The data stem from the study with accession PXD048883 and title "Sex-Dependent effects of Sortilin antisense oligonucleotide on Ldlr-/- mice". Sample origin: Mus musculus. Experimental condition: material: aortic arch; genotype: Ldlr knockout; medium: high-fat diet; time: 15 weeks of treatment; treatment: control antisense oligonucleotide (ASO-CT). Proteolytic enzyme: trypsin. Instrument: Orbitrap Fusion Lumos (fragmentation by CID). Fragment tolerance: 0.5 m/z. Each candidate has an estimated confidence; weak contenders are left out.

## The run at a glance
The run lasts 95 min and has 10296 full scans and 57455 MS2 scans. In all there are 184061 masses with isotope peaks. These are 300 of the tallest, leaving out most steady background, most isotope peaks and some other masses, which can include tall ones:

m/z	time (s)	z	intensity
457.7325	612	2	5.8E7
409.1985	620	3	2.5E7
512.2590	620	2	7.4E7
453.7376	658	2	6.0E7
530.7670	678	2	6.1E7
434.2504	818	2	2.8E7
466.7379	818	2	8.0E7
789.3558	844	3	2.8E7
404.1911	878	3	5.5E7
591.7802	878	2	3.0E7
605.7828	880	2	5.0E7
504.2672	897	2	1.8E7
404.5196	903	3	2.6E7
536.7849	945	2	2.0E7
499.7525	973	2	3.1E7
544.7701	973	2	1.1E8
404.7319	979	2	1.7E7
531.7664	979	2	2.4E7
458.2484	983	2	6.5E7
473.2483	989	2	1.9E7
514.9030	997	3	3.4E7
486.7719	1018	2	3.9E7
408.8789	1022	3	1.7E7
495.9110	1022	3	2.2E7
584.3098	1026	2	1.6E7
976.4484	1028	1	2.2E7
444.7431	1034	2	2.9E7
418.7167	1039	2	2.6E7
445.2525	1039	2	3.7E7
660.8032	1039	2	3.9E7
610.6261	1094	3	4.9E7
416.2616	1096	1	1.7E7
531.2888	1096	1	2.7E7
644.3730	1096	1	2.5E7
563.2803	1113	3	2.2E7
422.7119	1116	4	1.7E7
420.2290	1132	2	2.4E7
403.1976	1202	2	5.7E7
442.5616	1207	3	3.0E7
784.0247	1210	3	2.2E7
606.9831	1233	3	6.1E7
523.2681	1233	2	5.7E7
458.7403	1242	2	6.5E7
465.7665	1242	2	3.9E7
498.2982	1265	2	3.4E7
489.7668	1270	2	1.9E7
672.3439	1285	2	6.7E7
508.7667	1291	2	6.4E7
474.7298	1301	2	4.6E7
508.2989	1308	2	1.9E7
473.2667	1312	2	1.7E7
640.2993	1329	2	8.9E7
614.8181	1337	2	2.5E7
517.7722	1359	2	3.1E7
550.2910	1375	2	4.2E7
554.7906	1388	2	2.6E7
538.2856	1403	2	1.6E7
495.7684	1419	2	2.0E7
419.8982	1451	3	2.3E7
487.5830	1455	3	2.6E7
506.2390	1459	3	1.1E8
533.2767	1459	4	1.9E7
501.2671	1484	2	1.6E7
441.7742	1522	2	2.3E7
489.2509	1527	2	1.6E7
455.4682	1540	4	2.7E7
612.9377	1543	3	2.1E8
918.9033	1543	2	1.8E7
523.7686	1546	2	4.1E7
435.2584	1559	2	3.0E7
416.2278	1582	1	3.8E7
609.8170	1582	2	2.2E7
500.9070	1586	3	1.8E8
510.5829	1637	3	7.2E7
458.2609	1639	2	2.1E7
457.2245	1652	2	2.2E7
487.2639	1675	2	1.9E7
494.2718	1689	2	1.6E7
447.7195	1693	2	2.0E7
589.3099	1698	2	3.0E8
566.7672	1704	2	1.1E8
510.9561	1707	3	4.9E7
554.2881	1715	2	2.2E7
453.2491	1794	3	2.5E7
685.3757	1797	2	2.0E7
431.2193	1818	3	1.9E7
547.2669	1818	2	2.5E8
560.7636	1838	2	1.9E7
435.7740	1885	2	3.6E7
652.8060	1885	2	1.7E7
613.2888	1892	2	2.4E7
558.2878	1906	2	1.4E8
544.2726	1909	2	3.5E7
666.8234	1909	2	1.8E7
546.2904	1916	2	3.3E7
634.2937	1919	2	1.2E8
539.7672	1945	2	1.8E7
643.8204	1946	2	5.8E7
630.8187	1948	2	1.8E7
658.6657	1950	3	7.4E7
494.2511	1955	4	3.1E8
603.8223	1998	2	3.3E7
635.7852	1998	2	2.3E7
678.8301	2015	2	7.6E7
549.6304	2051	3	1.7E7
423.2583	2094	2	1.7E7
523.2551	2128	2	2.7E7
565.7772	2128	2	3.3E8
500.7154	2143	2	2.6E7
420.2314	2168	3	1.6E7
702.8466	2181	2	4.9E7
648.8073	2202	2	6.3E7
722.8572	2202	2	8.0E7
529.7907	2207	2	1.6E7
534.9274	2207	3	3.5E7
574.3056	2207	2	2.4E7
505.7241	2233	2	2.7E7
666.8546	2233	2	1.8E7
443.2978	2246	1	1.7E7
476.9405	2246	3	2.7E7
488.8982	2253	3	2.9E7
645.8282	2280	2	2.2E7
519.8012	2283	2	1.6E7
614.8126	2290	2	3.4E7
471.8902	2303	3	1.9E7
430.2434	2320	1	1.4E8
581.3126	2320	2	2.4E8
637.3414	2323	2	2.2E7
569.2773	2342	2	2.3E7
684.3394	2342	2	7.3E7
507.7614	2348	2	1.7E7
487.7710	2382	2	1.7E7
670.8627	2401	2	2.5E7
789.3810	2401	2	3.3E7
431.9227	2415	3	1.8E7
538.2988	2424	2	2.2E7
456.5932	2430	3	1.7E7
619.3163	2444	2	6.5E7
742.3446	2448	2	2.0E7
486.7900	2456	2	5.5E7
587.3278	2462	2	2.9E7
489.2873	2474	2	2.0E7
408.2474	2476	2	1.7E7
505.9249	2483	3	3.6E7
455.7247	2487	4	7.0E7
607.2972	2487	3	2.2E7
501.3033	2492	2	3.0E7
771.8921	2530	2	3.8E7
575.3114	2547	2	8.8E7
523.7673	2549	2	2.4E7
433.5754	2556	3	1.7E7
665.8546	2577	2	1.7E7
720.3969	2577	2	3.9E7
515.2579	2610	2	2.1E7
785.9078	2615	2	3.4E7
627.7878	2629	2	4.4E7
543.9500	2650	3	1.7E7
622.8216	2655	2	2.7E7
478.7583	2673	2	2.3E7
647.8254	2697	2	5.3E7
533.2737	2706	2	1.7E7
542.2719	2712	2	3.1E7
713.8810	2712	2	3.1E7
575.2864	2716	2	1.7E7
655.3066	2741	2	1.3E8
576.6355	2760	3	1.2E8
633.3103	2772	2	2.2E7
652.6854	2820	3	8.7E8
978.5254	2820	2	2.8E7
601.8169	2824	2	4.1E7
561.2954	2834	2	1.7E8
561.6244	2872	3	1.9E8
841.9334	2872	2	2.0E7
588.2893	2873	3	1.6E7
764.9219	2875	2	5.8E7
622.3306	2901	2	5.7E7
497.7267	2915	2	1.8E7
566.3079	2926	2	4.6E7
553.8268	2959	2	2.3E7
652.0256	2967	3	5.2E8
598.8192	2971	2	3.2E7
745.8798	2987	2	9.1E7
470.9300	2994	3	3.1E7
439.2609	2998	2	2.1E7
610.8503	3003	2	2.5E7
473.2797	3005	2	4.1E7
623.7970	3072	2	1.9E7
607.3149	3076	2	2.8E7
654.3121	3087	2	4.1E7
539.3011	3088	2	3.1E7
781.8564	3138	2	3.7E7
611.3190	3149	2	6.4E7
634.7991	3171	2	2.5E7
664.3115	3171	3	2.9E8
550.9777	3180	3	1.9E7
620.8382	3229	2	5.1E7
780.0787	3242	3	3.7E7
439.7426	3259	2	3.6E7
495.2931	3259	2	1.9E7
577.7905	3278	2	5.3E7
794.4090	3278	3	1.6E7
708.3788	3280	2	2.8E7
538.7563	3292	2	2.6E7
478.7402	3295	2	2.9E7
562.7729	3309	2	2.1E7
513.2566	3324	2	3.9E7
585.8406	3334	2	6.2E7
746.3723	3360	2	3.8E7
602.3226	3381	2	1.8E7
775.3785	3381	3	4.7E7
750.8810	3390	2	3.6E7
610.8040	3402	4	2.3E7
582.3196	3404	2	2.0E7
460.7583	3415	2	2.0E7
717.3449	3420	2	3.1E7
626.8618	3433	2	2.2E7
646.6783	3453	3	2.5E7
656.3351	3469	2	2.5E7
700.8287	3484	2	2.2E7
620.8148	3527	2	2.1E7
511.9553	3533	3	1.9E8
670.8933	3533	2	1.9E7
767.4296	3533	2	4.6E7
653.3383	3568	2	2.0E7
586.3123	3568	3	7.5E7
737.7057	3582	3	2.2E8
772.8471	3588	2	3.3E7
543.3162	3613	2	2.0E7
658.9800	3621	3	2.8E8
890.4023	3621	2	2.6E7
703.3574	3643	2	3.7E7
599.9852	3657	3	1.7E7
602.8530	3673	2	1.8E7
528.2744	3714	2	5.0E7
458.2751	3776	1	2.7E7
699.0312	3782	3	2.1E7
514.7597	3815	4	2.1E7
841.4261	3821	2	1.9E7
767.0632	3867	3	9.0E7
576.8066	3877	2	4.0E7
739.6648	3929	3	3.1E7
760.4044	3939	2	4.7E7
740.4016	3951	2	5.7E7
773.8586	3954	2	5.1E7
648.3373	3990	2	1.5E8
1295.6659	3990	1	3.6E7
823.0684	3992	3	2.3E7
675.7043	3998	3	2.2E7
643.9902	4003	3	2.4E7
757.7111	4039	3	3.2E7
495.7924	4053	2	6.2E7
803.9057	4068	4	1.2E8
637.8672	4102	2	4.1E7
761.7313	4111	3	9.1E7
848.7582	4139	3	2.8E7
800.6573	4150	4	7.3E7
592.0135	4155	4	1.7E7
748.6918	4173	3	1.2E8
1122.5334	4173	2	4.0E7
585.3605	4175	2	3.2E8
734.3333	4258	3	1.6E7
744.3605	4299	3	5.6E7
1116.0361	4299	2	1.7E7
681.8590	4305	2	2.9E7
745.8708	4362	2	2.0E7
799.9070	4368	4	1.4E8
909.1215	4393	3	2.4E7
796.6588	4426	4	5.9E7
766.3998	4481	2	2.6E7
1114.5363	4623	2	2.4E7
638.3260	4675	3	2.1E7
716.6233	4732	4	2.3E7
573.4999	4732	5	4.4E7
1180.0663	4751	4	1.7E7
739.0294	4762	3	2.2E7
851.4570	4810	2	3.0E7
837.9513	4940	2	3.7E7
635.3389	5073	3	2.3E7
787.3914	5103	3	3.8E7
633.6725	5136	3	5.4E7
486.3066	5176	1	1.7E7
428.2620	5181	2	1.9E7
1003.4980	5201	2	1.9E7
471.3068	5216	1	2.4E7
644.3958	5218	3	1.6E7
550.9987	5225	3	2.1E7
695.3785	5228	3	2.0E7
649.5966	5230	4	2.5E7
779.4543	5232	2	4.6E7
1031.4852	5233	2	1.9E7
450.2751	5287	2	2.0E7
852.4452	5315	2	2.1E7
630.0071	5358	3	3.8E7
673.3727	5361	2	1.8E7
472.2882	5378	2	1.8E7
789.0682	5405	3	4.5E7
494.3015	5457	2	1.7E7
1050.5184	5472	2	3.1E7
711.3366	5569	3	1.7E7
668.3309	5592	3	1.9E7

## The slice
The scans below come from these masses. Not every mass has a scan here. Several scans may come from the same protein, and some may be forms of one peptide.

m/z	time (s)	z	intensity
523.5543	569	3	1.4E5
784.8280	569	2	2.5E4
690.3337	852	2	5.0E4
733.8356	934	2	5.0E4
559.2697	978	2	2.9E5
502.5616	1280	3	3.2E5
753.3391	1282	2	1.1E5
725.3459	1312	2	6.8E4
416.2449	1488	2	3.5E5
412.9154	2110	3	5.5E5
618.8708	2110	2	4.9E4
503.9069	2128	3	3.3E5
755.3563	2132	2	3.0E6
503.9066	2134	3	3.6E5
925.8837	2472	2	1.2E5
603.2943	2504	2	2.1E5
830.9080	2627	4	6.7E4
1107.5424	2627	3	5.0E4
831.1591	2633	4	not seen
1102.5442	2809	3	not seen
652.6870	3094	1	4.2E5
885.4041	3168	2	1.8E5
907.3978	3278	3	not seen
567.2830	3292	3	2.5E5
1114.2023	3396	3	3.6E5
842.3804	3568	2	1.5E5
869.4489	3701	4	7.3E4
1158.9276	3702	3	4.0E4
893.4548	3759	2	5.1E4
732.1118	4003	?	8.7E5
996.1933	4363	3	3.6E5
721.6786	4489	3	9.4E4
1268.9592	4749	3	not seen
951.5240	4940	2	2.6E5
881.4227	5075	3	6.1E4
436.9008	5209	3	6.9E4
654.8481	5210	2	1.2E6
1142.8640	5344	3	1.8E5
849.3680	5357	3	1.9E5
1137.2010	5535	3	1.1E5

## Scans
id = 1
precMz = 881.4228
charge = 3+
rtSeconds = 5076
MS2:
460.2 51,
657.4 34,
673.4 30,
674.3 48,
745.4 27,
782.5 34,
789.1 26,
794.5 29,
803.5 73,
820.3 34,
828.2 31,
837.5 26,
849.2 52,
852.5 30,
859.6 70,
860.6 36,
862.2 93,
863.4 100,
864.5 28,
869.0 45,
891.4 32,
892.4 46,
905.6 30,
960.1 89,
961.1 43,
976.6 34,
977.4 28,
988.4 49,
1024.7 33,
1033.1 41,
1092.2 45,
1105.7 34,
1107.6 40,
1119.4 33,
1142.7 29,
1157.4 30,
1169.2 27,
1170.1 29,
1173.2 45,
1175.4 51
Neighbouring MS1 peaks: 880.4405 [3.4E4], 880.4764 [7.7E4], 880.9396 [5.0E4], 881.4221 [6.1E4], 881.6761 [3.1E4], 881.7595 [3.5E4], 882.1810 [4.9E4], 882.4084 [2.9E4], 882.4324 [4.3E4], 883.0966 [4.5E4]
Candidate: ETLAYLSSLEEEGTMENADVTALR
How sure: 90%
Next best: nothing close
Protein: Huntingtin-interacting protein 1 (Hip1, Q8VD75)
Fragment ions: y4 at 460.2; y6 at 674.3; y7 at 745.4; y8 at 859.6; y9 at 988.4; y10 at 1119.4; y18^2 at 976.6; y19^2 at 1033.1; b10 at 1107.6; b15^2 at 828.2; b16^2 at 892.4; b20^2 at 1092.2; b21^2 at 1142.7; b6-H2O at 673.4; b22-H2O^2 at 1169.2; y8+i at 860.6

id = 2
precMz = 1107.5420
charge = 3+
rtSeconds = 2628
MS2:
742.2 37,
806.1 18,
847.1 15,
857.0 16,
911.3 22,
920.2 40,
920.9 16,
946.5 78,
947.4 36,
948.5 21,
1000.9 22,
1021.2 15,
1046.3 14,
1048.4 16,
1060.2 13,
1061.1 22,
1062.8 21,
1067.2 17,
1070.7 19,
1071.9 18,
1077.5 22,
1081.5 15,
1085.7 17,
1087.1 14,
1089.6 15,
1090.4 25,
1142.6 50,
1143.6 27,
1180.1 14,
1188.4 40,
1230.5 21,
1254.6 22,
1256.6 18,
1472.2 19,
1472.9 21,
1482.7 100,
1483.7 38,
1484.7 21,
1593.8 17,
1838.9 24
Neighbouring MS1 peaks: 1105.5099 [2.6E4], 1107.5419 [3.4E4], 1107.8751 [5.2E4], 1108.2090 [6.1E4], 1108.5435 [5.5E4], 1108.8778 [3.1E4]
Candidate: M(ox)TEPSSVNPRPAAASVVQPENPVPAAQDTTDK
How sure: 90%
Next best: nothing close
Protein: KN motif and ankyrin repeat domain-containing protein 2 (Kank2, Q8BX02)
Fragment ions: y9 at 946.5; y11 at 1142.6; y12 at 1256.6; y14 at 1482.7; y14^2 at 742.2; y15^2 at 806.1; y24^2 at 1230.5; y29^2 at 1472.2; b18 at 1838.9; b18^2 at 920.2; b21^2 at 1090.4; b23^2 at 1188.4; b17-H2O^2 or y16-NH3^2 at 847.1; b21-NH3^2 or b21-H2O^2 at 1081.5; y15-NH3 or b16-H2O at 1593.8; y9+i at 947.4; y11+i at 1143.6; y14+i at 1483.7

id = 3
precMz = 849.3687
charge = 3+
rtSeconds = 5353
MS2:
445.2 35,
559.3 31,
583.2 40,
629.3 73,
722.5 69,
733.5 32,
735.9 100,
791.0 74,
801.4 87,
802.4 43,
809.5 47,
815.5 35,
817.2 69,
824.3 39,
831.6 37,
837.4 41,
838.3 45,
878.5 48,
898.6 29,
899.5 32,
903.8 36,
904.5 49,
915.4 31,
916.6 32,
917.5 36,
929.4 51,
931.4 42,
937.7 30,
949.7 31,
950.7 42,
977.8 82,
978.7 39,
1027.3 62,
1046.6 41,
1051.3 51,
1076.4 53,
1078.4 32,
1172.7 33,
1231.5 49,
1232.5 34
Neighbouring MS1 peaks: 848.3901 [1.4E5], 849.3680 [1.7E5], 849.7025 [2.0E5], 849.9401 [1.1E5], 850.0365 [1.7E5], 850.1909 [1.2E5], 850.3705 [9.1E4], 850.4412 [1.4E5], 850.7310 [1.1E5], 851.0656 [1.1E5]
Candidate: ADGPDM(ox)QSLFTQYFQSMTDYGK
How sure: 60%
Next best: nothing close
Protein: Apolipoprotein A-II (Apoa2, P09813), if the peptide is right
Fragment ions: y5 at 583.2; y7 at 801.4; y8 at 929.4; y9 at 1076.4; b9 at 931.4; b10 at 1078.4; b13^2 at 735.9; b14^2 at 809.5; y7+i at 802.4

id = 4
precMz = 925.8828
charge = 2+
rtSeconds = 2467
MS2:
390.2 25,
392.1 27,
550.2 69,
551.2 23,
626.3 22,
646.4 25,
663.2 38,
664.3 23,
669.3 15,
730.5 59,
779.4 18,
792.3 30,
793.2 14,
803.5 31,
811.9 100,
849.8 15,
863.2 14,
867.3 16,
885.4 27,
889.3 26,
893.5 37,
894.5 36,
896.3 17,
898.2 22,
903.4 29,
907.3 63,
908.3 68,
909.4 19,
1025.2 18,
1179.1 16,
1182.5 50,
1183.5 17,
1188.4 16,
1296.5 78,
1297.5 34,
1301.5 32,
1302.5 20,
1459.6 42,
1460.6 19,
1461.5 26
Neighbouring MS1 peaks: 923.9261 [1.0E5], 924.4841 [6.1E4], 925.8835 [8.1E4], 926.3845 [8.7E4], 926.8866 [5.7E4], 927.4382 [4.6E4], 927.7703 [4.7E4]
Candidate: DIYYNNM(ox)EEIC(cam)GGEK
How sure: 99%
Next best: nothing close
Protein: Atlastin-3 (Atl3, Q91YH5)
Fragment ions: y4 at 390.2; y5 at 550.2; y6 at 663.2; y7 at 792.3; y10 at 1182.5; y11 at 1296.5; y12 at 1459.6; y12^2 at 730.5; y13^2 at 811.9; b3 at 392.1; b5 at 669.3; b9 at 1188.4; b10 at 1301.5; b11 at 1461.5; y8-H2O at 903.4; y5+i at 551.2; y7+i at 793.2; y10+i at 1183.5; y11+i at 1297.5; b10+i at 1302.5; y12+i at 1460.6

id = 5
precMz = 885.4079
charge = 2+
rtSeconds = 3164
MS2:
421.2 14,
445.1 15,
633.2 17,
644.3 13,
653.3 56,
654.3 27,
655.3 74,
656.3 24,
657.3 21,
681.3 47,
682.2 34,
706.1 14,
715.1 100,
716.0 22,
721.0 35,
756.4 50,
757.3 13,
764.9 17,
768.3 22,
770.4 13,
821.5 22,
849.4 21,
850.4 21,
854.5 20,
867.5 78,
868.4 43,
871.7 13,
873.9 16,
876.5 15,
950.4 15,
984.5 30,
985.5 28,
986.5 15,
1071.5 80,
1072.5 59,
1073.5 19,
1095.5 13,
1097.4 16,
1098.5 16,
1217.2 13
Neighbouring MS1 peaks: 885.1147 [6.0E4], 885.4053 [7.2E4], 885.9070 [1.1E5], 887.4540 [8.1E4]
Candidate: EPDPPYSVETPYGYR
How sure: 90%
Next best: nothing close
Protein: KN motif and ankyrin repeat domain-containing protein 2 (Kank2, Q8BX02)
Fragment ions: y5 at 655.3; y6 at 756.4; y8 at 984.5; y9 at 1071.5; y12^2 at 715.1; b4-H2O at 421.2; b6-H2O at 681.3; b7-H2O at 768.3; b10-H2O at 1097.4; p-H2O^2 at 876.5; y5+i at 656.3; y6+i at 757.3; y9+i at 1072.5

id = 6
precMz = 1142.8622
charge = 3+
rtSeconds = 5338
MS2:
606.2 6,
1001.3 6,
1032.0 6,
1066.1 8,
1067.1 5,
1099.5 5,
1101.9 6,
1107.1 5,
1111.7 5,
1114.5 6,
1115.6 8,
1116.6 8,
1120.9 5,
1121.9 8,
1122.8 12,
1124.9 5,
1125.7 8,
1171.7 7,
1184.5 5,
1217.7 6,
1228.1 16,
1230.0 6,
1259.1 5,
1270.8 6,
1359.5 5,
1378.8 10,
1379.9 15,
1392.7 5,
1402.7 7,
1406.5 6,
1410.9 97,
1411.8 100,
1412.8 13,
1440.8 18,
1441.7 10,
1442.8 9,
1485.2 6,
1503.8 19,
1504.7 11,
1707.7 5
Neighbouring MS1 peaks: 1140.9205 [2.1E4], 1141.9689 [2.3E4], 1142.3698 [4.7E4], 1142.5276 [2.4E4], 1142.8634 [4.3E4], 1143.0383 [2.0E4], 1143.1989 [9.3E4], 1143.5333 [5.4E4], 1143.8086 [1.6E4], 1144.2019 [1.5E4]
Candidate: FSDAGQPM(ox)SFVLEFHFEPNDYFTNEVLTK selected as M+1
How sure: 60%
Next best: FSDAGQPM(ox)SFVLEFHFEPN(deam)DYFTNEVLTK [10%]; FSDAGQ(deam)PM(ox)SFVLEFHFEPNDYFTNEVLTK [5%]
Protein: Nucleosome assembly protein 1-like 1 (Nap1l1, P28656), if the peptide is right
Fragment ions for the leading candidate: y9 at 1114.5; y12 at 1440.8; y16^2 at 1001.3; y18^2 at 1121.9; y19^2 at 1171.7; y23^2 at 1410.9; b6 at 606.2; y12+i at 1441.7

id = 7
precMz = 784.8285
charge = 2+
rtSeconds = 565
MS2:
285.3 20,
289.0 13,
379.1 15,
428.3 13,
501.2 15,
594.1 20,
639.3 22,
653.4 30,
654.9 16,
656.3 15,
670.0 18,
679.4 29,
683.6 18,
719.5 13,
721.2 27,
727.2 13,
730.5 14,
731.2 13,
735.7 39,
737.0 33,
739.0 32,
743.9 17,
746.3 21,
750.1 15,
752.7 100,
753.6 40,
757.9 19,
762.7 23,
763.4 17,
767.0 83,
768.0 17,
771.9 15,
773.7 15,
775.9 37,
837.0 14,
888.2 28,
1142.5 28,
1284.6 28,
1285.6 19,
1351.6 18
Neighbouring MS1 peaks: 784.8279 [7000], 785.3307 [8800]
Candidate: no reliable match

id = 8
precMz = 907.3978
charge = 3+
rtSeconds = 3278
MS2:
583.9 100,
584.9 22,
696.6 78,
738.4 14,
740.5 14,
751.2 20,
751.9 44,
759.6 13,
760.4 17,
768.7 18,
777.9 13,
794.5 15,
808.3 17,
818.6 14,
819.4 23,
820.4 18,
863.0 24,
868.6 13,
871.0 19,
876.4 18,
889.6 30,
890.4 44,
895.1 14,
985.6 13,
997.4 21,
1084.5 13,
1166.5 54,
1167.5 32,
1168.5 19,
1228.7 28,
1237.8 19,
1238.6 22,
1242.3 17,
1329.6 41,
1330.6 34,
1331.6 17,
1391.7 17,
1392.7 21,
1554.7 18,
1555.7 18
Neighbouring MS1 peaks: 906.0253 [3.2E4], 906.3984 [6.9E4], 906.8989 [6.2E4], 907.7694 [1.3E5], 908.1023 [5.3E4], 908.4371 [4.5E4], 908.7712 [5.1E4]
Candidate: DQPNVSSAC(cam)LEFKC(cam)SGMLYDQDR
How sure: 65%
Next best: nothing close
Protein: Cartilage intermediate layer protein 1 (Cilp, Q66K08), if the peptide is right
Fragment ions: y5 at 696.6; y8 at 997.4; y9 at 1084.5; y12^2 at 760.4

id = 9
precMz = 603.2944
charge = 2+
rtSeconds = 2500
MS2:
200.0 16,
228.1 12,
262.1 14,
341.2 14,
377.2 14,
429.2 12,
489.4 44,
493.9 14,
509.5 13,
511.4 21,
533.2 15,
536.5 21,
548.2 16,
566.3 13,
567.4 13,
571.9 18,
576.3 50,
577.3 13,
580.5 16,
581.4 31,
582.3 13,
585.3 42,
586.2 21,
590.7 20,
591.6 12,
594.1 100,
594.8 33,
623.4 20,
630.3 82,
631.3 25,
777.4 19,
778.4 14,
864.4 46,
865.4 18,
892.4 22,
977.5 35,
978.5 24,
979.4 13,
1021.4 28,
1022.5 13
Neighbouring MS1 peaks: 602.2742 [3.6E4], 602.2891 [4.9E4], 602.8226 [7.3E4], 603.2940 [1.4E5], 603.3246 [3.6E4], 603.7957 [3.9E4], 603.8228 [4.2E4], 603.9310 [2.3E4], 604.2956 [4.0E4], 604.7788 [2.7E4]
Candidate: IAEDFPGVDSR
How sure: 99%
Next best: nothing close
Protein: Stromelysin-1 (Mmp3, P28862)
Fragment ions: y2 at 262.1; y3 at 377.2; y5 at 533.2; y6 at 630.3; y7 at 777.4; y8 at 892.4; y9 at 1021.4; y9^2 at 511.4; b4 at 429.2; b5 at 576.3; a5 at 548.2; p-H2O^2 at 594.1; b5+i at 577.3; y6+i at 631.3; y9+i at 1022.5

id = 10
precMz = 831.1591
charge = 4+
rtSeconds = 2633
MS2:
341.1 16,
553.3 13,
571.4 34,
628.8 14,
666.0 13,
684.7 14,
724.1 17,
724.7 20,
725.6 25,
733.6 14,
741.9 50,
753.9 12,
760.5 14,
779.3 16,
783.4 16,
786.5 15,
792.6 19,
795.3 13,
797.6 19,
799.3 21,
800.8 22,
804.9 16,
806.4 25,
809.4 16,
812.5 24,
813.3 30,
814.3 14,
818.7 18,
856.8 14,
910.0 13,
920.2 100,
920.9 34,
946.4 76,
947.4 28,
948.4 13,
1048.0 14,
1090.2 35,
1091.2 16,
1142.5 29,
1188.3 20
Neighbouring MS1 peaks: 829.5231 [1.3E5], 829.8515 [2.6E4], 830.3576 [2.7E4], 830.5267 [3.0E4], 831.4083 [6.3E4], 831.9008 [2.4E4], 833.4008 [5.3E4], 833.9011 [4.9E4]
Candidate: M(ox)TEPSSVNPRPAAASVVQPENPVPAAQDTTDK selected as M+1
How sure: 45%
Next best: nothing close
Protein: KN motif and ankyrin repeat domain-containing protein 2 (Kank2, Q8BX02), if the peptide is right
Fragment ions: y9 at 946.4; y11 at 1142.5; y14^2 at 741.9; b16^2 at 806.4; b18^2 at 920.2; b21^2 at 1090.2; b23^2 at 1188.3; b16-H2O^2 at 797.6; y9+i at 947.4

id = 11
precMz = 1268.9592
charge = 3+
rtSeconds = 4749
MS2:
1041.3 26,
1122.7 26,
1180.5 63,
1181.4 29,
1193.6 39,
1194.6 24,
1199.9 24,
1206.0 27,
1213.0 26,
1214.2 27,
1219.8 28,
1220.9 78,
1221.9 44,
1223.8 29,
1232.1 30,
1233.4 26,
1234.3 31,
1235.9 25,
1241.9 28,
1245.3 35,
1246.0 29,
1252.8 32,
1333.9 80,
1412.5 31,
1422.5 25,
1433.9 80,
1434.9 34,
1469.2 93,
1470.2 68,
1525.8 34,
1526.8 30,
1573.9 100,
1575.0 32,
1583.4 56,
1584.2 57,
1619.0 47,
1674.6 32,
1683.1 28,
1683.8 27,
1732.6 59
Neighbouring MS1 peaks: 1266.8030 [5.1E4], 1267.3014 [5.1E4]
Candidate: LQVVQADIASIDSDAVVHPTNTDFYTGGEVGNTLEK selected as M+1
How sure: 65%
Next best: LQVVQADIASIDSDAVVHPTNTDFYTGGEVGN(deam)TLEK [10%]; LQVVQADIASIDSDAVVHPTN(deam)TDFYTGGEVGNTLEK [10%]
Protein: Core histone macro-H2A.1 (Macroh2a1, Q9QZQ8), if the peptide is right
Fragment ions for the leading candidate: y25^2 at 1333.9; y27^2 at 1433.9; y28^2 at 1469.2; y29^2 at 1525.8; y30^2 at 1583.4; y31^2 at 1619.0; y32^2 at 1683.1; y33^2 at 1732.6

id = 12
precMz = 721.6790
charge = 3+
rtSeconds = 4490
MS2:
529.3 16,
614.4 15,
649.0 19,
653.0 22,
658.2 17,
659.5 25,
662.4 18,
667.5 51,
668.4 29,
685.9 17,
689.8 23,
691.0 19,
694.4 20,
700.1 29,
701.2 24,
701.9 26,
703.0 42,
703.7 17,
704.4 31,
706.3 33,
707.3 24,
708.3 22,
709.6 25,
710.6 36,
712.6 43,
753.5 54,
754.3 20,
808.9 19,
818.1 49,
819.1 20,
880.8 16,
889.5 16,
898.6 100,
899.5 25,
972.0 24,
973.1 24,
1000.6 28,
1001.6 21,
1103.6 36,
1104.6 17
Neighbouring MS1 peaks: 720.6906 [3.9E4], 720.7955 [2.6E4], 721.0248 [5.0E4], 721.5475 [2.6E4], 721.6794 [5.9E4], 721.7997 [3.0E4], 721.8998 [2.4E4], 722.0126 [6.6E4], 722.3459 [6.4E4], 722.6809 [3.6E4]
Candidate: YGFC(cam)ETADQ(deam)LHILNEVPR
How sure: 45%
Next best: nothing close
Protein: Complement component C8 gamma chain (C8g, Q8VCG4), if the peptide is right
Fragment ions: y5 at 614.4; y12^2 at 703.7; y14^2 at 818.1; y15^2 at 898.6; y16^2 at 972.0; y17^2 at 1000.6; y17^3 at 667.5; b11^2 at 662.4

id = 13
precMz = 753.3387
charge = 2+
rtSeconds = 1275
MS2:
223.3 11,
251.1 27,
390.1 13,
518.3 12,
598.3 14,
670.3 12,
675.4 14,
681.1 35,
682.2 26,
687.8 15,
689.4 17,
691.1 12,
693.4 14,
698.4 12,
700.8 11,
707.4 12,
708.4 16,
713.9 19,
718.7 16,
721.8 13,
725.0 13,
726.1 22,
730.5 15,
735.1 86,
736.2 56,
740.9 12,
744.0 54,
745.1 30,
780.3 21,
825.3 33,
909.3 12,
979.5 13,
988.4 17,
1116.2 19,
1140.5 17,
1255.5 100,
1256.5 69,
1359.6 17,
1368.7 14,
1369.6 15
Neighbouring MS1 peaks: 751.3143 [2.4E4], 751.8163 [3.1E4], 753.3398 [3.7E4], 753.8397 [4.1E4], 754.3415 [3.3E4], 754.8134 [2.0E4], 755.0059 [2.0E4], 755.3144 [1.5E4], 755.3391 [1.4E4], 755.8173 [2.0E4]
Candidate: HIDC(cam)AQ(deam)VYQNEK
How sure: 98%
Next best: nothing close
Protein: Aldo-keto reductase family 1 member B1 (Akr1b1, P45376)
Fragment ions: y3 at 390.1; y4 at 518.3; y5 at 681.1; y6 at 780.3; y7 at 909.3; y9 at 1140.5; y10 at 1255.5; y11 at 1368.7; b2 at 251.1; b6 at 726.1; b7 at 825.3; b8 at 988.4; b11 at 1359.6; a2 at 223.3; p-H2O^2 at 744.0; y10+i at 1256.5

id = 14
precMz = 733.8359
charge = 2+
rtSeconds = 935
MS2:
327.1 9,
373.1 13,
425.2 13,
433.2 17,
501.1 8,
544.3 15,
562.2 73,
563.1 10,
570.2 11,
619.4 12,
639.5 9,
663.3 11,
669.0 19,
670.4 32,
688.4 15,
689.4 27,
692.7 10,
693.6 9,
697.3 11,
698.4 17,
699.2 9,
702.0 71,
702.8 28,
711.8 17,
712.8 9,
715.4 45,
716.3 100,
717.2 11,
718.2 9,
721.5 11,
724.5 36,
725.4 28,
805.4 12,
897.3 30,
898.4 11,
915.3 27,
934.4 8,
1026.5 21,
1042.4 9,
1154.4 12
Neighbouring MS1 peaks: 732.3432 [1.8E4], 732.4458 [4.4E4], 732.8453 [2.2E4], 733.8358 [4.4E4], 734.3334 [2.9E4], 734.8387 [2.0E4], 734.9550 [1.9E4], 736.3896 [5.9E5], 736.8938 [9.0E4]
Candidate: LAGAQESM(ox)C(cam)QQ(deam)VK
How sure: 35%
Next best: LAGAQESM(ox)C(cam)Q(deam)QVK [35%]
Protein: Huntingtin-interacting protein 1 (Hip1, Q8VD75), if the peptide is right
Fragment ions for the leading candidate: y5 at 663.3; y7 at 897.3; y8 at 1026.5; y9 at 1154.4; b6 at 570.2; p-H2O^2 at 724.5; y7+i at 898.4

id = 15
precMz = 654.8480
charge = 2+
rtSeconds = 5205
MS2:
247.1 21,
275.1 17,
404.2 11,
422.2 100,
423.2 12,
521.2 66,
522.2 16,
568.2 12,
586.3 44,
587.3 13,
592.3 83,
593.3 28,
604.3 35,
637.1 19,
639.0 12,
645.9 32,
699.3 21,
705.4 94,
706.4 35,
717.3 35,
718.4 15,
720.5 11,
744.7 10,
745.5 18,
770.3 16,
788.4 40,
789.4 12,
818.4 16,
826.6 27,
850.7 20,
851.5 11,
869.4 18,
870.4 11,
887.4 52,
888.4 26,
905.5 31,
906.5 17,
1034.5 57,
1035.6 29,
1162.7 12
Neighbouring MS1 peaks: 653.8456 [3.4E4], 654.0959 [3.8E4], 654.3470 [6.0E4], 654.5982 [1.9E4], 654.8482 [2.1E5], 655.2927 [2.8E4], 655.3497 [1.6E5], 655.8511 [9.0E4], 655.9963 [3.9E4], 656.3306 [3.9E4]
Candidate: (pyro)-QQHNTLLSEKK
How sure: 98%
Next best: nothing close
Protein: MGAT4 family, member F (Mgat4f, G3XA12)
Fragment ions: y2 at 275.1; y3 at 404.2; y5 at 604.3; y6 at 717.3; b5 at 592.3; b6 at 705.4; b8 at 905.5; b9 at 1034.5; b10 at 1162.7; b8-H2O at 887.4; b7 or y7 at 818.4; p-H2O^2 at 645.9; b5+i at 593.3; b6+i at 706.4; y6+i at 718.4; b8-H2O+i at 888.4; b8+i at 906.5; b9+i at 1035.6

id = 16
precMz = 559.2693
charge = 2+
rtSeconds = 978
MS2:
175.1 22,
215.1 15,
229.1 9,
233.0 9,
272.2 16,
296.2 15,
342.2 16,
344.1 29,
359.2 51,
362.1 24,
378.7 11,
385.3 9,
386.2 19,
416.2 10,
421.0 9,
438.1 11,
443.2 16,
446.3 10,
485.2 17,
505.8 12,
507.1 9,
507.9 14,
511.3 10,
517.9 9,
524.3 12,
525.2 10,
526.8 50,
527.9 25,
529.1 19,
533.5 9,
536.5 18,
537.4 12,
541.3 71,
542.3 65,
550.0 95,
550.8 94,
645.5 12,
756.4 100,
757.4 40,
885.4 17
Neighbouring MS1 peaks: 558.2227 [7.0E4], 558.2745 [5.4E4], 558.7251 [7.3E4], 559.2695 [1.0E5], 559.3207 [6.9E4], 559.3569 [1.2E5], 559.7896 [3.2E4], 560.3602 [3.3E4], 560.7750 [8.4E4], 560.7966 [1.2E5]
Candidate: MTEPSSVNPR
How sure: 99%
Next best: nothing close
Protein: KN motif and ankyrin repeat domain-containing protein 2 (Kank2, Q8BX02)
Fragment ions: y1 at 175.1; y2 at 272.2; y3 at 386.2; y4 at 485.2; y7 at 756.4; y7^2 at 378.7; y8 at 885.4; y8^2 at 443.2; b2 at 233.0; b3 at 362.1; b2-H2O at 215.1; b3-H2O at 344.1; p-H2O^2 at 550.0; y7+i at 757.4

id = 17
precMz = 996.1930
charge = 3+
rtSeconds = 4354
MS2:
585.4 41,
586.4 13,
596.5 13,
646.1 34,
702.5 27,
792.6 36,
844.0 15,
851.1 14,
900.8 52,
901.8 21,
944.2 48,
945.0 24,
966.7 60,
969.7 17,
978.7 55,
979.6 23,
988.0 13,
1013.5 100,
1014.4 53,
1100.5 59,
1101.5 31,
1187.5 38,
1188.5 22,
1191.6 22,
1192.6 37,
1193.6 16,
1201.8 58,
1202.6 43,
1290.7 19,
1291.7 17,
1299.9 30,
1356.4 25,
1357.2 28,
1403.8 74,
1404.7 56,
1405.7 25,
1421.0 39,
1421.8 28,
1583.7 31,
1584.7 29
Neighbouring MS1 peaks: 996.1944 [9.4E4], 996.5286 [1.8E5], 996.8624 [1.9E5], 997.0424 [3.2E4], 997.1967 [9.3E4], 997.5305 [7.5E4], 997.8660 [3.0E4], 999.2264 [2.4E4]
Candidate: ASALSEHISPVVVIPAEVSSPDSEPVLEK
How sure: 90%
Next best: nothing close
Protein: Huntingtin-interacting protein 1 (Hip1, Q8VD75)
Fragment ions: y5 at 585.4; y9 at 1013.5; y10 at 1100.5; y11 at 1187.5; y15 at 1583.7; y15^2 at 792.6; b12 at 1191.6; b12^2 at 596.5; b13 at 1290.7; b13^2 at 646.1; b14 at 1403.8; b14^2 at 702.5; b17^2 at 851.1; b18^2 at 900.8; b19^2 at 944.2; b24^2 at 1201.8; b26^2 at 1299.9; b27^2 at 1356.4; b28^2 at 1421.0; b20-H2O^2 at 978.7; b24-H2O^2 at 1192.6; y5+i at 586.4; y9+i at 1014.4; y10+i at 1101.5; y11+i at 1188.5; b13+i at 1291.7; b14+i at 1404.7; y15+i at 1584.7

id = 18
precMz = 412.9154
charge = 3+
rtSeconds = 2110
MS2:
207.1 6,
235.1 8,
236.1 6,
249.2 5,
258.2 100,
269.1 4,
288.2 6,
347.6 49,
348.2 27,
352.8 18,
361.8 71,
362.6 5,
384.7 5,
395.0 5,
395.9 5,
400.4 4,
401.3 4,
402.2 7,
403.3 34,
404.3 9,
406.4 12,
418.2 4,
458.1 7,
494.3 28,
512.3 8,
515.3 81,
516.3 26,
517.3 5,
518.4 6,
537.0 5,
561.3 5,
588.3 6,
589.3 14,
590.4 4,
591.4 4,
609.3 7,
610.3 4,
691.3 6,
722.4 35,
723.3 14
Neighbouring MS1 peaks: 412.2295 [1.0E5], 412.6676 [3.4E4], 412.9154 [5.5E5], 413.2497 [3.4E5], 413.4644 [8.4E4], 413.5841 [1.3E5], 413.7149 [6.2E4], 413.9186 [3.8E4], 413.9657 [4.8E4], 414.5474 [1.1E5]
Candidate: SIHTLGLPATVK
How sure: 90%
Next best: nothing close
Protein: Stromelysin-1 (Mmp3, P28862)
Fragment ions: y4 at 418.2; y5 at 515.3; y5^2 at 258.2; b6 at 609.3; b7 at 722.4; b7^2 at 361.8; b7-H2O^2 at 352.8; y5+i at 516.3; b7+i at 723.3

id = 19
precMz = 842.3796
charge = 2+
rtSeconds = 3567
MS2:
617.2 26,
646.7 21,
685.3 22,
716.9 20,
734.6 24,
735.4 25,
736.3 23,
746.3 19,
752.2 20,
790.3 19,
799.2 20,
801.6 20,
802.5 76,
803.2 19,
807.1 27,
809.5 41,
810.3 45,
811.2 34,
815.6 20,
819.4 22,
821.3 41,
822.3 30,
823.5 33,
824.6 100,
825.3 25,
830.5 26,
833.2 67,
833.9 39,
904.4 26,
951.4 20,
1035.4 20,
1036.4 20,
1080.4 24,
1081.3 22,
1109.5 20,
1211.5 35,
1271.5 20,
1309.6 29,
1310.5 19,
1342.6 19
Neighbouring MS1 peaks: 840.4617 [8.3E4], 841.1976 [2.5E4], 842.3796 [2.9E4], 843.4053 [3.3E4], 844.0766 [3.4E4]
Candidate: STGGGLMEEM(ox)NAMLAR
How sure: 55%
Next best: STGGGLMEEMNAM(ox)LAR [35%]
Protein: Vasodilator-stimulated phosphoprotein (Vasp, P70460)
Fragment ions for the leading candidate: y8 at 951.4; y9 at 1080.4; y10 at 1211.5; p-H2O^2 at 833.2

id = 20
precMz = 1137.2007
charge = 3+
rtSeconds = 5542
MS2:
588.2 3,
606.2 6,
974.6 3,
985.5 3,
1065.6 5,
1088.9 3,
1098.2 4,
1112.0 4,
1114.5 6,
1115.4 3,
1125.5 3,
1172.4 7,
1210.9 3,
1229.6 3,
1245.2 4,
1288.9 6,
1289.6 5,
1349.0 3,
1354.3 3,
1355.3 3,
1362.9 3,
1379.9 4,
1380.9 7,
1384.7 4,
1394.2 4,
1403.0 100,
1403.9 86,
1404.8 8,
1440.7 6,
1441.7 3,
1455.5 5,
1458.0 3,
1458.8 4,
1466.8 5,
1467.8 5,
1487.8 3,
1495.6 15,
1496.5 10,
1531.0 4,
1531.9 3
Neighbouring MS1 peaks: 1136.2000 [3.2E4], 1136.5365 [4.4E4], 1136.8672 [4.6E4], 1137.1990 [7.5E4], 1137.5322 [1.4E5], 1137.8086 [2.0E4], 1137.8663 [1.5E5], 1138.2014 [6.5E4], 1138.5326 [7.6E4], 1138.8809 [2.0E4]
Candidate: FSDAGQPMSFVLEFHFEPNDYFTNEVLTK
How sure: 90%
Next best: nothing close
Protein: Nucleosome assembly protein 1-like 1 (Nap1l1, P28656)
Fragment ions: y9 at 1114.5; y10 at 1229.6; y12 at 1440.7; y17^2 at 1065.6; y20^2 at 1245.2; y21^2 at 1288.9; y23^2 at 1403.0; y25^2 at 1495.6; y26^2 at 1531.0; b6 at 606.2; b17^2 at 985.5; b6-H2O at 588.2; y9+i at 1115.4; y12+i at 1441.7

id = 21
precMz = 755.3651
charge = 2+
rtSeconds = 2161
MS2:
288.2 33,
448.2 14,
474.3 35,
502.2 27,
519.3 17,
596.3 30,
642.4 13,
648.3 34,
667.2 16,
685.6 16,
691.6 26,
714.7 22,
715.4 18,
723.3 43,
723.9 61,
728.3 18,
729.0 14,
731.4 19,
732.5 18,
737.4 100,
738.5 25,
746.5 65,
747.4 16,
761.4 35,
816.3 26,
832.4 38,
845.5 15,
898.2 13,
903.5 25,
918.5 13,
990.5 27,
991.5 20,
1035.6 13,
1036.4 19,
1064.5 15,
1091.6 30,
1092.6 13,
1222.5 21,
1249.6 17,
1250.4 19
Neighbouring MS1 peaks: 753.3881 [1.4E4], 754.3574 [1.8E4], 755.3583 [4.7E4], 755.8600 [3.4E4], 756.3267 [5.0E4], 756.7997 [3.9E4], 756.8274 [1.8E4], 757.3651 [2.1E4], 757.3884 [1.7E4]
Candidate: EM(ox)AATSAAIEAATTR
How sure: 99%
Next best: nothing close
Protein: Huntingtin-interacting protein 1 (Hip1, Q8VD75)
Fragment ions: y4 at 448.2; y5 at 519.3; y6 at 648.3; y7 at 761.4; y8 at 832.4; y9 at 903.5; y10 at 990.5; y11 at 1091.6; b5-H2O or y5-NH3 at 502.2; p-H2O^2 at 746.5; y10+i at 991.5; y11+i at 1092.6

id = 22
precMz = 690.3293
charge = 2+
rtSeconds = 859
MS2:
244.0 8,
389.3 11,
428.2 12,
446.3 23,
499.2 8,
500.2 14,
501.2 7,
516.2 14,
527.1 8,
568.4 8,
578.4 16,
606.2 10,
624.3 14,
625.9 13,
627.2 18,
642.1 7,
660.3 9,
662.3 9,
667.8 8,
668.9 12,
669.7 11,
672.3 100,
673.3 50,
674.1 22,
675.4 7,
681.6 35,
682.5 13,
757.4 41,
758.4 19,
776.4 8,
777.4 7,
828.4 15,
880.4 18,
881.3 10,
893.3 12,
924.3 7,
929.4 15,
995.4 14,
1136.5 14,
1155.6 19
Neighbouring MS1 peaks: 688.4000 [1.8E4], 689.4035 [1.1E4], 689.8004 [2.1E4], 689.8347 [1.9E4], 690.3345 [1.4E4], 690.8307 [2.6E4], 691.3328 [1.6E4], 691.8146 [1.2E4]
Candidate: GAAGGADPPTQ(deam)PDPK
How sure: 55%
Next best: nothing close
Protein: Tyrosine-protein kinase receptor UFO (Axl, Q00993), if the peptide is right
Fragment ions: y2 at 244.0; y8 at 880.4; y9 at 995.4; y14^2 at 662.3; b7 at 500.2; b11 at 924.3; b13 at 1136.5; y5-NH3 at 568.4; p-H2O^2 at 681.6; y8+i at 881.3

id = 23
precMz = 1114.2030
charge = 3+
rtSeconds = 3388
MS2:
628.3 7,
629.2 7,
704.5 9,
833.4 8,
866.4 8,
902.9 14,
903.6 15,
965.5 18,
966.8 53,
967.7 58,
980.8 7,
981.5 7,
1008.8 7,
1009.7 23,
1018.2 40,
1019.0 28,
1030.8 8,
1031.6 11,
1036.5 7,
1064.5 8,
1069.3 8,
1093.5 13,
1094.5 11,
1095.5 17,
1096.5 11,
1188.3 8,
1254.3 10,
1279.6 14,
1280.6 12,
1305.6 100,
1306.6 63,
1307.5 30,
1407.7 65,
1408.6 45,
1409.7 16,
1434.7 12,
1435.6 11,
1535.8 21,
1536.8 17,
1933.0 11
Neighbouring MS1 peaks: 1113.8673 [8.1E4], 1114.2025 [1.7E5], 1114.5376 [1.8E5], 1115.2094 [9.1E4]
Candidate: SSQELLDC(cam)SMQQ(deam)KQSLEMQLELSSLRDR
How sure: 15%
Next best: SSQELLDC(cam)SMQQKQSLEMQ(deam)LELSSLRDR [15%]; SSQELLDC(cam)SMQQKQ(deam)SLEMQLELSSLRDR [10%]; SSQELLDC(cam)SMQ(deam)QKQSLEMQLELSSLRDR [5%]
Protein: A-kinase anchor protein 9 (Akap9, Q70FJ1), if the peptide is right
Fragment ions for the leading candidate: y15^2 at 902.9; y16 at 1933.0; y16^2 at 966.8; y17^2 at 1031.6; y18^2 at 1095.5; b11 at 1279.6; b26^3 at 1018.2; y5-H2O at 628.3; b11+i at 1280.6

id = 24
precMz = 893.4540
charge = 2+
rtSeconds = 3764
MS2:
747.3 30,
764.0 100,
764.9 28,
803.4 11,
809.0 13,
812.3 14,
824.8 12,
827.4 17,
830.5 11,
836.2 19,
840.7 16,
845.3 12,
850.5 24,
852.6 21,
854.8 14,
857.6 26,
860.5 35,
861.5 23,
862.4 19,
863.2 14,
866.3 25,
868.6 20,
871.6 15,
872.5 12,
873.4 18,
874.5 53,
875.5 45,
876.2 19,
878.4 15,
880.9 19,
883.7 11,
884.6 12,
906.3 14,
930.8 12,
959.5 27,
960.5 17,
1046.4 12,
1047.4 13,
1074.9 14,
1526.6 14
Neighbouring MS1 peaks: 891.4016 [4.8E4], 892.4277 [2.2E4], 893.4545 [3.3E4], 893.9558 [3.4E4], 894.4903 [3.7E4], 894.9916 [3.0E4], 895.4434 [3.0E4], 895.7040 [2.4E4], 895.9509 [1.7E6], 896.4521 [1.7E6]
Candidate: MQPDQQVVIN(deam)C(cam)AIIR
How sure: 45%
Next best: nothing close
Protein: Vasodilator-stimulated phosphoprotein (Vasp, P70460), if the peptide is right
Fragment ions: y6 at 747.3; y7 at 860.5; y8 at 959.5; y13 at 1526.6; y13^2 at 764.0; b7 at 827.4; p-H2O^2 at 884.6; y7+i at 861.5; y8+i at 960.5

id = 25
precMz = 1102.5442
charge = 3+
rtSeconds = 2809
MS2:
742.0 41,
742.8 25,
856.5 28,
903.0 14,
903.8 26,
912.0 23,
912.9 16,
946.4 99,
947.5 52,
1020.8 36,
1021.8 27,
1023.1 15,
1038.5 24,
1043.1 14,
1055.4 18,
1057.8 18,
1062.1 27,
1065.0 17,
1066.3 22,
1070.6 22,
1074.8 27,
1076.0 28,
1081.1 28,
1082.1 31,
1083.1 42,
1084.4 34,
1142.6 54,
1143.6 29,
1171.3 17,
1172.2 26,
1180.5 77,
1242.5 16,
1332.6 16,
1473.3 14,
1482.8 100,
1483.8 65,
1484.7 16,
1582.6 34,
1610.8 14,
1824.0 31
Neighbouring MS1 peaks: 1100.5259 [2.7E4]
Candidate: MTEPSSVNPRPAAASVVQPENPVPAAQDTTDK selected as M+1
How sure: 60%
Next best: nothing close
Protein: KN motif and ankyrin repeat domain-containing protein 2 (Kank2, Q8BX02), if the peptide is right
Fragment ions: y9 at 946.4; y11 at 1142.6; y14 at 1482.8; y14^2 at 742.0; y15 at 1610.8; y21^2 at 1055.4; b18^2 at 912.0; b21^2 at 1082.1; b23^2 at 1180.5; b18-H2O^2 at 903.0; b23-H2O^2 at 1171.3; y9+i at 947.5; y11+i at 1143.6; y14+i at 1483.8

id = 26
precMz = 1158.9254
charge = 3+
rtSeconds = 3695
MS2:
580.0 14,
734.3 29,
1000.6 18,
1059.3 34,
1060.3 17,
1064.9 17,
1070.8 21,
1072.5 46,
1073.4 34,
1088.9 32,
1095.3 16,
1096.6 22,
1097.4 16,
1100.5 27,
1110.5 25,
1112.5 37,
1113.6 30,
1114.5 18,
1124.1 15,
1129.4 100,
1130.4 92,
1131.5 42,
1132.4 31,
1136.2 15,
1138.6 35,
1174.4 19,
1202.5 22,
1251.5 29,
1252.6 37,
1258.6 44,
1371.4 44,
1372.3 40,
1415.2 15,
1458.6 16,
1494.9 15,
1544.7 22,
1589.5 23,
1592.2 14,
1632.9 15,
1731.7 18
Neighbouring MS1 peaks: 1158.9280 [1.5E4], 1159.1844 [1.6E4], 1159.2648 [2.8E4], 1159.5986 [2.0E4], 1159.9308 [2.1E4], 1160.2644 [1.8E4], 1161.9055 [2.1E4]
Candidate: VLSPAEC(cam)PQLRPPGAAVATTSLEGPQLSQESQR
How sure: 90%
Next best: nothing close
Protein: KN motif and ankyrin repeat domain-containing protein 2 (Kank2, Q8BX02)
Fragment ions: y6 at 734.3; y9 at 1072.5; y10 at 1129.4; y11 at 1258.6; y13 at 1458.6; y16 at 1731.7; y22^2 at 1112.5; y30^3 at 1059.3; b11 at 1251.5; b24^2 at 1202.5; b27^2 at 1371.4; b28^2 at 1415.2; b22-NH3^2 or b22-H2O^2 at 1100.5; y9+i at 1073.4

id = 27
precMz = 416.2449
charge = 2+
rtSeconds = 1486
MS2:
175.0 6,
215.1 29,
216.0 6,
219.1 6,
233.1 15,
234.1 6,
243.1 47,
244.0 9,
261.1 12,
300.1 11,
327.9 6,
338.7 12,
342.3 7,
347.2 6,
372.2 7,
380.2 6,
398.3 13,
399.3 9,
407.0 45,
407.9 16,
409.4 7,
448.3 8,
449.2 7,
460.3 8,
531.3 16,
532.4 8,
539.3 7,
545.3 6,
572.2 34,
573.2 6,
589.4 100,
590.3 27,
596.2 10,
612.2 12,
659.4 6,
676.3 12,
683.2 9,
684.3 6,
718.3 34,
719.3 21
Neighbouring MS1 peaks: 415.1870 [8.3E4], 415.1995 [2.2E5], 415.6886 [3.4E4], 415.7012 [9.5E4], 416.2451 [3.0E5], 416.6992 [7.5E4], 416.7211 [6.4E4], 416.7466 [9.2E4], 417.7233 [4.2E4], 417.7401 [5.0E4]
Candidate: IEEILSK
How sure: 95%
Next best: nothing close
Protein: Huntingtin-interacting protein 1 (Hip1, Q8VD75) (or a close relative)
Fragment ions: y3 at 347.2; y4 at 460.3; y5 at 589.4; y6 at 718.3; b2 at 243.1; b3 at 372.2; a2 at 215.1; p-H2O^2 at 407.0; y5+i at 590.3; y6+i at 719.3

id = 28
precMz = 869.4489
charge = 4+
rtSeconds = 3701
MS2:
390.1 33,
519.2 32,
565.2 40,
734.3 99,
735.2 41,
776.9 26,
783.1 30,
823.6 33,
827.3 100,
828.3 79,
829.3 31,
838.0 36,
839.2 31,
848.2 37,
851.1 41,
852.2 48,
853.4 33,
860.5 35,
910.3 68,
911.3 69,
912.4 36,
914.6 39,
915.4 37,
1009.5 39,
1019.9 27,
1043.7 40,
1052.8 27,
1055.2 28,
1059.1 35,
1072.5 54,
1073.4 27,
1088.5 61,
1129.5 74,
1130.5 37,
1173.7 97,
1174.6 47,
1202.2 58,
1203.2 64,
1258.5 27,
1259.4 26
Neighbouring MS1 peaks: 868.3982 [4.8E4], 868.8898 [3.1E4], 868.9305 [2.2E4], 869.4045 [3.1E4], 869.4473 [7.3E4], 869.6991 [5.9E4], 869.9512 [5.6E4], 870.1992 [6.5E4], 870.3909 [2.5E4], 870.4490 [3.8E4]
Same neutral mass as scan 26, at another charge and at about the same time. Shared peaks include that scan's b24^2, y6, y9, y10 and y11.
Candidate: VLSPAEC(cam)PQLRPPGAAVATTSLEGPQLSQESQR
How sure: 90%
Next best: nothing close
Protein: KN motif and ankyrin repeat domain-containing protein 2 (Kank2, Q8BX02)
Fragment ions: y3 at 390.1; y4 at 519.2; y6 at 734.3; y9 at 1072.5; y10 at 1129.5; y11 at 1258.5; y31^3 at 1088.5; b20^2 at 1009.5; b21^2 at 1052.8; b23^2 at 1173.7; b24^2 at 1202.2; y21-H2O^2 at 1055.2; y6+i at 735.2; y9+i at 1073.4; y10+i at 1130.5; y11+i at 1259.4

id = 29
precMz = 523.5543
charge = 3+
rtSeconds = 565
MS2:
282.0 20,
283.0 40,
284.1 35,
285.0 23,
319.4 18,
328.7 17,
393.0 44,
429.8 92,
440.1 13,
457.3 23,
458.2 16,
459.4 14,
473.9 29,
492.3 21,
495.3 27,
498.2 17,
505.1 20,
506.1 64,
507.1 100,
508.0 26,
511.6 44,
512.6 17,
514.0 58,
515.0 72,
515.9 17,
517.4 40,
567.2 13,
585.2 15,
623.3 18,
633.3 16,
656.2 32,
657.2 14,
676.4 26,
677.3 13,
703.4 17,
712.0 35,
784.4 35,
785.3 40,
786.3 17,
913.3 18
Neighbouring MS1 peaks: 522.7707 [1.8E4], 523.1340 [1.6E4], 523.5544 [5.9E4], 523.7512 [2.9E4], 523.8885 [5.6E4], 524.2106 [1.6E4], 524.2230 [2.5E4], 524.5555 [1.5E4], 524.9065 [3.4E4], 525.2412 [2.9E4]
Candidate: HM(ox)AAASAEC(cam)Q(deam)NYAK
How sure: 85%
Next best: HM(ox)AAASAEC(cam)QN(deam)YAK [10%]
Protein: Ribosome-binding protein 1 (Rrbp1, Q99PL5)
Fragment ions for the leading candidate: y4 at 495.3; y6 at 784.4; y7 at 913.3; y7^2 at 457.3; b5 at 498.2; b6 at 585.2; b7 at 656.2; b7^2 at 328.7; b8 at 785.3; b12^2 at 676.4; b13^2 at 712.0; b6-H2O at 567.2; b8^2 or y6^2 at 393.0; b7+i at 657.2; b8+i at 786.3

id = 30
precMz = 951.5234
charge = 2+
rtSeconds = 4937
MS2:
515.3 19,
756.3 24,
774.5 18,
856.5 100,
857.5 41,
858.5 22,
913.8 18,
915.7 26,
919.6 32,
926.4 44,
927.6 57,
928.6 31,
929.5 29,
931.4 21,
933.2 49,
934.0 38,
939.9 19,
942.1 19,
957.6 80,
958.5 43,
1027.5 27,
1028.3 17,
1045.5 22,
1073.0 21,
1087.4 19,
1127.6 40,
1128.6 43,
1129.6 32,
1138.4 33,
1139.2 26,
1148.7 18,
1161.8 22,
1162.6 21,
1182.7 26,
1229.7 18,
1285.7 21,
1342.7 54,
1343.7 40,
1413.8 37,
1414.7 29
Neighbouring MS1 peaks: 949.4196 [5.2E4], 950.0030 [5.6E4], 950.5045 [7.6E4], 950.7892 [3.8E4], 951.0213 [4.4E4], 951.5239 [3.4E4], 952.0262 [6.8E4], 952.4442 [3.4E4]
Candidate: SVGMIAGGTGITPMLQVIR selected as M+1
How sure: 90%
Next best: nothing close
Protein: NADH-cytochrome b5 reductase 3 (Cyb5r3, Q9DCN2)
Fragment ions: y4 at 515.3; y7 at 856.5; y8 at 957.6; y10 at 1127.6; y12 at 1285.7; y13 at 1342.7; y14 at 1413.8; b9 at 774.5; b12 at 1045.5; b9-H2O at 756.3; b11-H2O at 926.4; b12-H2O at 1027.5; p-H2O^2 at 942.1; y7+i at 857.5; y8+i at 958.5; b12-H2O+i at 1028.3; y13+i at 1343.7; y14+i at 1414.7

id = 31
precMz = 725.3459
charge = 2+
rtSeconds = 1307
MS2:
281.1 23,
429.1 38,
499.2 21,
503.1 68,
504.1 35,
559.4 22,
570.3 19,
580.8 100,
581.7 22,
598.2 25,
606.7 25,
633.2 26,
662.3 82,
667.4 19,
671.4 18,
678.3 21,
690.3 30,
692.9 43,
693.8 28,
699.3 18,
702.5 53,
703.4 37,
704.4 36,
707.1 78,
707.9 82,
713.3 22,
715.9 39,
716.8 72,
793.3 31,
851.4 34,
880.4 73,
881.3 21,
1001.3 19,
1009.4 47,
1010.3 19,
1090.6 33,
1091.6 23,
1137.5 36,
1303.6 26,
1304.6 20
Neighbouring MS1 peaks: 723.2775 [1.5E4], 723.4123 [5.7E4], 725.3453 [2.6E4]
Candidate: LAGAQESMC(cam)QQVK
How sure: 99%
Next best: nothing close
Protein: Huntingtin-interacting protein 1 (Hip1, Q8VD75)
Fragment ions: y5 at 662.3; y6 at 793.3; y7 at 880.4; y8 at 1009.4; y9 at 1137.5; y11^2 at 633.2; b6 at 570.3; b12 at 1303.6; p-H2O^2 at 716.8; y7+i at 881.3; y8+i at 1010.3; b12+i at 1304.6

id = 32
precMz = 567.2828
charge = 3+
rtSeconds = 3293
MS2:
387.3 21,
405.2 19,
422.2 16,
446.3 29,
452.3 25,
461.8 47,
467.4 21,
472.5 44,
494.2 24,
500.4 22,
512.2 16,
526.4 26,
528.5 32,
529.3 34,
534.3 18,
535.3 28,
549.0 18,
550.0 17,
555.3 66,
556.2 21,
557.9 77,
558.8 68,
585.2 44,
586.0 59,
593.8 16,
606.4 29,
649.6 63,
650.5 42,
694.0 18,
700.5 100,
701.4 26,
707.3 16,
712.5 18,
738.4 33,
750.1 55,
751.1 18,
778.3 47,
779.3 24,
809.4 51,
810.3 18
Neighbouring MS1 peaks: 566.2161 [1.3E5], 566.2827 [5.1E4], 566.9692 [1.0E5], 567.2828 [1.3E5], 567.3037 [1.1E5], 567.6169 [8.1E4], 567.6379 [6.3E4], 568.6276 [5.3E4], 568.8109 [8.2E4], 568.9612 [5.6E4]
Candidate: HTQDIDVIEDVM(ox)LR
How sure: 90%
Next best: nothing close
Protein: Endonuclease domain-containing 1 protein (Endod1, Q8C522)
Fragment ions: y4 at 534.3; y5 at 649.6; y6 at 778.3; y7^2 at 446.3; b7 at 809.4; b7^2 at 405.2; b8^2 at 461.8; b9^2 at 526.4; b12^2 at 707.3; y6+i at 779.3; b7+i at 810.3

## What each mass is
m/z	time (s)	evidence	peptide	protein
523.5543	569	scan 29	HM(ox)AAASAEC(cam)Q(deam)NYAK (site uncertain)	Rrbp1
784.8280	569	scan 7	not assigned	-
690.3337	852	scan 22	GAAGGADPPTQ(deam)PDPK (uncertain)	Axl, if the peptide is right
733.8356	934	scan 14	LAGAQESM(ox)C(cam)QQ(deam)VK (only a guess)	Hip1, if the peptide is right
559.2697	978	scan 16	MTEPSSVNPR	Kank2
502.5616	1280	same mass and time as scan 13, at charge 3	HIDC(cam)AQ(deam)VYQNEK	Akr1b1
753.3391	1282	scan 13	HIDC(cam)AQ(deam)VYQNEK	Akr1b1
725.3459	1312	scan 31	LAGAQESMC(cam)QQVK	Hip1
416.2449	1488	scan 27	IEEILSK	Hip1 (or a close relative)
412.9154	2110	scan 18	SIHTLGLPATVK	Mmp3
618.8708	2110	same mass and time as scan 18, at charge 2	SIHTLGLPATVK	Mmp3
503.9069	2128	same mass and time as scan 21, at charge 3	EM(ox)AATSAAIEAATTR	Hip1
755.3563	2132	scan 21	EM(ox)AATSAAIEAATTR	Hip1
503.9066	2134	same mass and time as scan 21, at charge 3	EM(ox)AATSAAIEAATTR	Hip1
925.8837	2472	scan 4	DIYYNNM(ox)EEIC(cam)GGEK	Atl3
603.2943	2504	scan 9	IAEDFPGVDSR	Mmp3
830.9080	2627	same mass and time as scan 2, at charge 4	M(ox)TEPSSVNPRPAAASVVQPENPVPAAQDTTDK	Kank2
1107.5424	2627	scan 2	M(ox)TEPSSVNPRPAAASVVQPENPVPAAQDTTDK	Kank2
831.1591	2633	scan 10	M(ox)TEPSSVNPRPAAASVVQPENPVPAAQDTTDK selected as M+1 (only a guess)	Kank2, if the peptide is right
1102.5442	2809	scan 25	MTEPSSVNPRPAAASVVQPENPVPAAQDTTDK selected as M+1 (uncertain)	Kank2, if the peptide is right
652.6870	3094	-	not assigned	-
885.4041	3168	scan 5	EPDPPYSVETPYGYR	Kank2
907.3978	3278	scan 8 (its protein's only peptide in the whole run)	DQPNVSSAC(cam)LEFKC(cam)SGMLYDQDR (uncertain)	Cilp, if the peptide is right (rests on one peptide)
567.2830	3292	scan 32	HTQDIDVIEDVM(ox)LR	Endod1
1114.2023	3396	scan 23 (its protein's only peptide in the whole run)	SSQELLDC(cam)SMQQ(deam)KQSLEMQLELSSLRDR (only a guess)	Akap9, if the peptide is right (rests on one peptide)
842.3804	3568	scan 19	STGGGLMEEM(ox)NAMLAR (site uncertain)	Vasp
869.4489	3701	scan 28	VLSPAEC(cam)PQLRPPGAAVATTSLEGPQLSQESQR	Kank2
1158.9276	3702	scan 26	VLSPAEC(cam)PQLRPPGAAVATTSLEGPQLSQESQR	Kank2
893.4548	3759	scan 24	MQPDQQVVIN(deam)C(cam)AIIR (only a guess)	Vasp, if the peptide is right
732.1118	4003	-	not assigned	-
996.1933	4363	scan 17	ASALSEHISPVVVIPAEVSSPDSEPVLEK	Hip1
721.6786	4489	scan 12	YGFC(cam)ETADQ(deam)LHILNEVPR (only a guess)	C8g, if the peptide is right
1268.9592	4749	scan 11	LQVVQADIASIDSDAVVHPTNTDFYTGGEVGNTLEK selected as M+1 (uncertain)	Macroh2a1, if the peptide is right
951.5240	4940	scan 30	SVGMIAGGTGITPMLQVIR selected as M+1	Cyb5r3
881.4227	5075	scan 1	ETLAYLSSLEEEGTMENADVTALR	Hip1
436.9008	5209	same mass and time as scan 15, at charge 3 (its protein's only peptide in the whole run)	(pyro)-QQHNTLLSEKK	Mgat4f (rests on one peptide)
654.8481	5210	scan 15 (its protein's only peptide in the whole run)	(pyro)-QQHNTLLSEKK	Mgat4f (rests on one peptide)
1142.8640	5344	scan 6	FSDAGQPM(ox)SFVLEFHFEPNDYFTNEVLTK selected as M+1 (uncertain)	Nap1l1, if the peptide is right
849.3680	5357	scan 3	ADGPDM(ox)QSLFTQYFQSMTDYGK (uncertain)	Apoa2, if the peptide is right
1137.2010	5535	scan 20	FSDAGQPMSFVLEFHFEPNDYFTNEVLTK	Nap1l1

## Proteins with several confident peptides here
- Scans 1, 17, 21, 27 and 31: 5 peptides of Huntingtin-interacting protein 1 (Hip1, Q8VD75). These scans cover residues 301-329, 597-609, 723-746 and 778-799 of its 1029 residues. 1 of the peptides could also come from a close relative. Scan 14 may belong here too.
- Scans 2, 5, 16, 26 and 28: 4 peptides of KN motif and ankyrin repeat domain-containing protein 2 (Kank2, Q8BX02). These scans cover residues 27-41, 420-451 and 530-562 of its 843 residues. Scans 10 and 25 may belong here too.
- Scans 9 and 18: 2 peptides of Stromelysin-1 (Mmp3, P28862). These scans cover residues 375-386 and 426-436 of its 477 residues.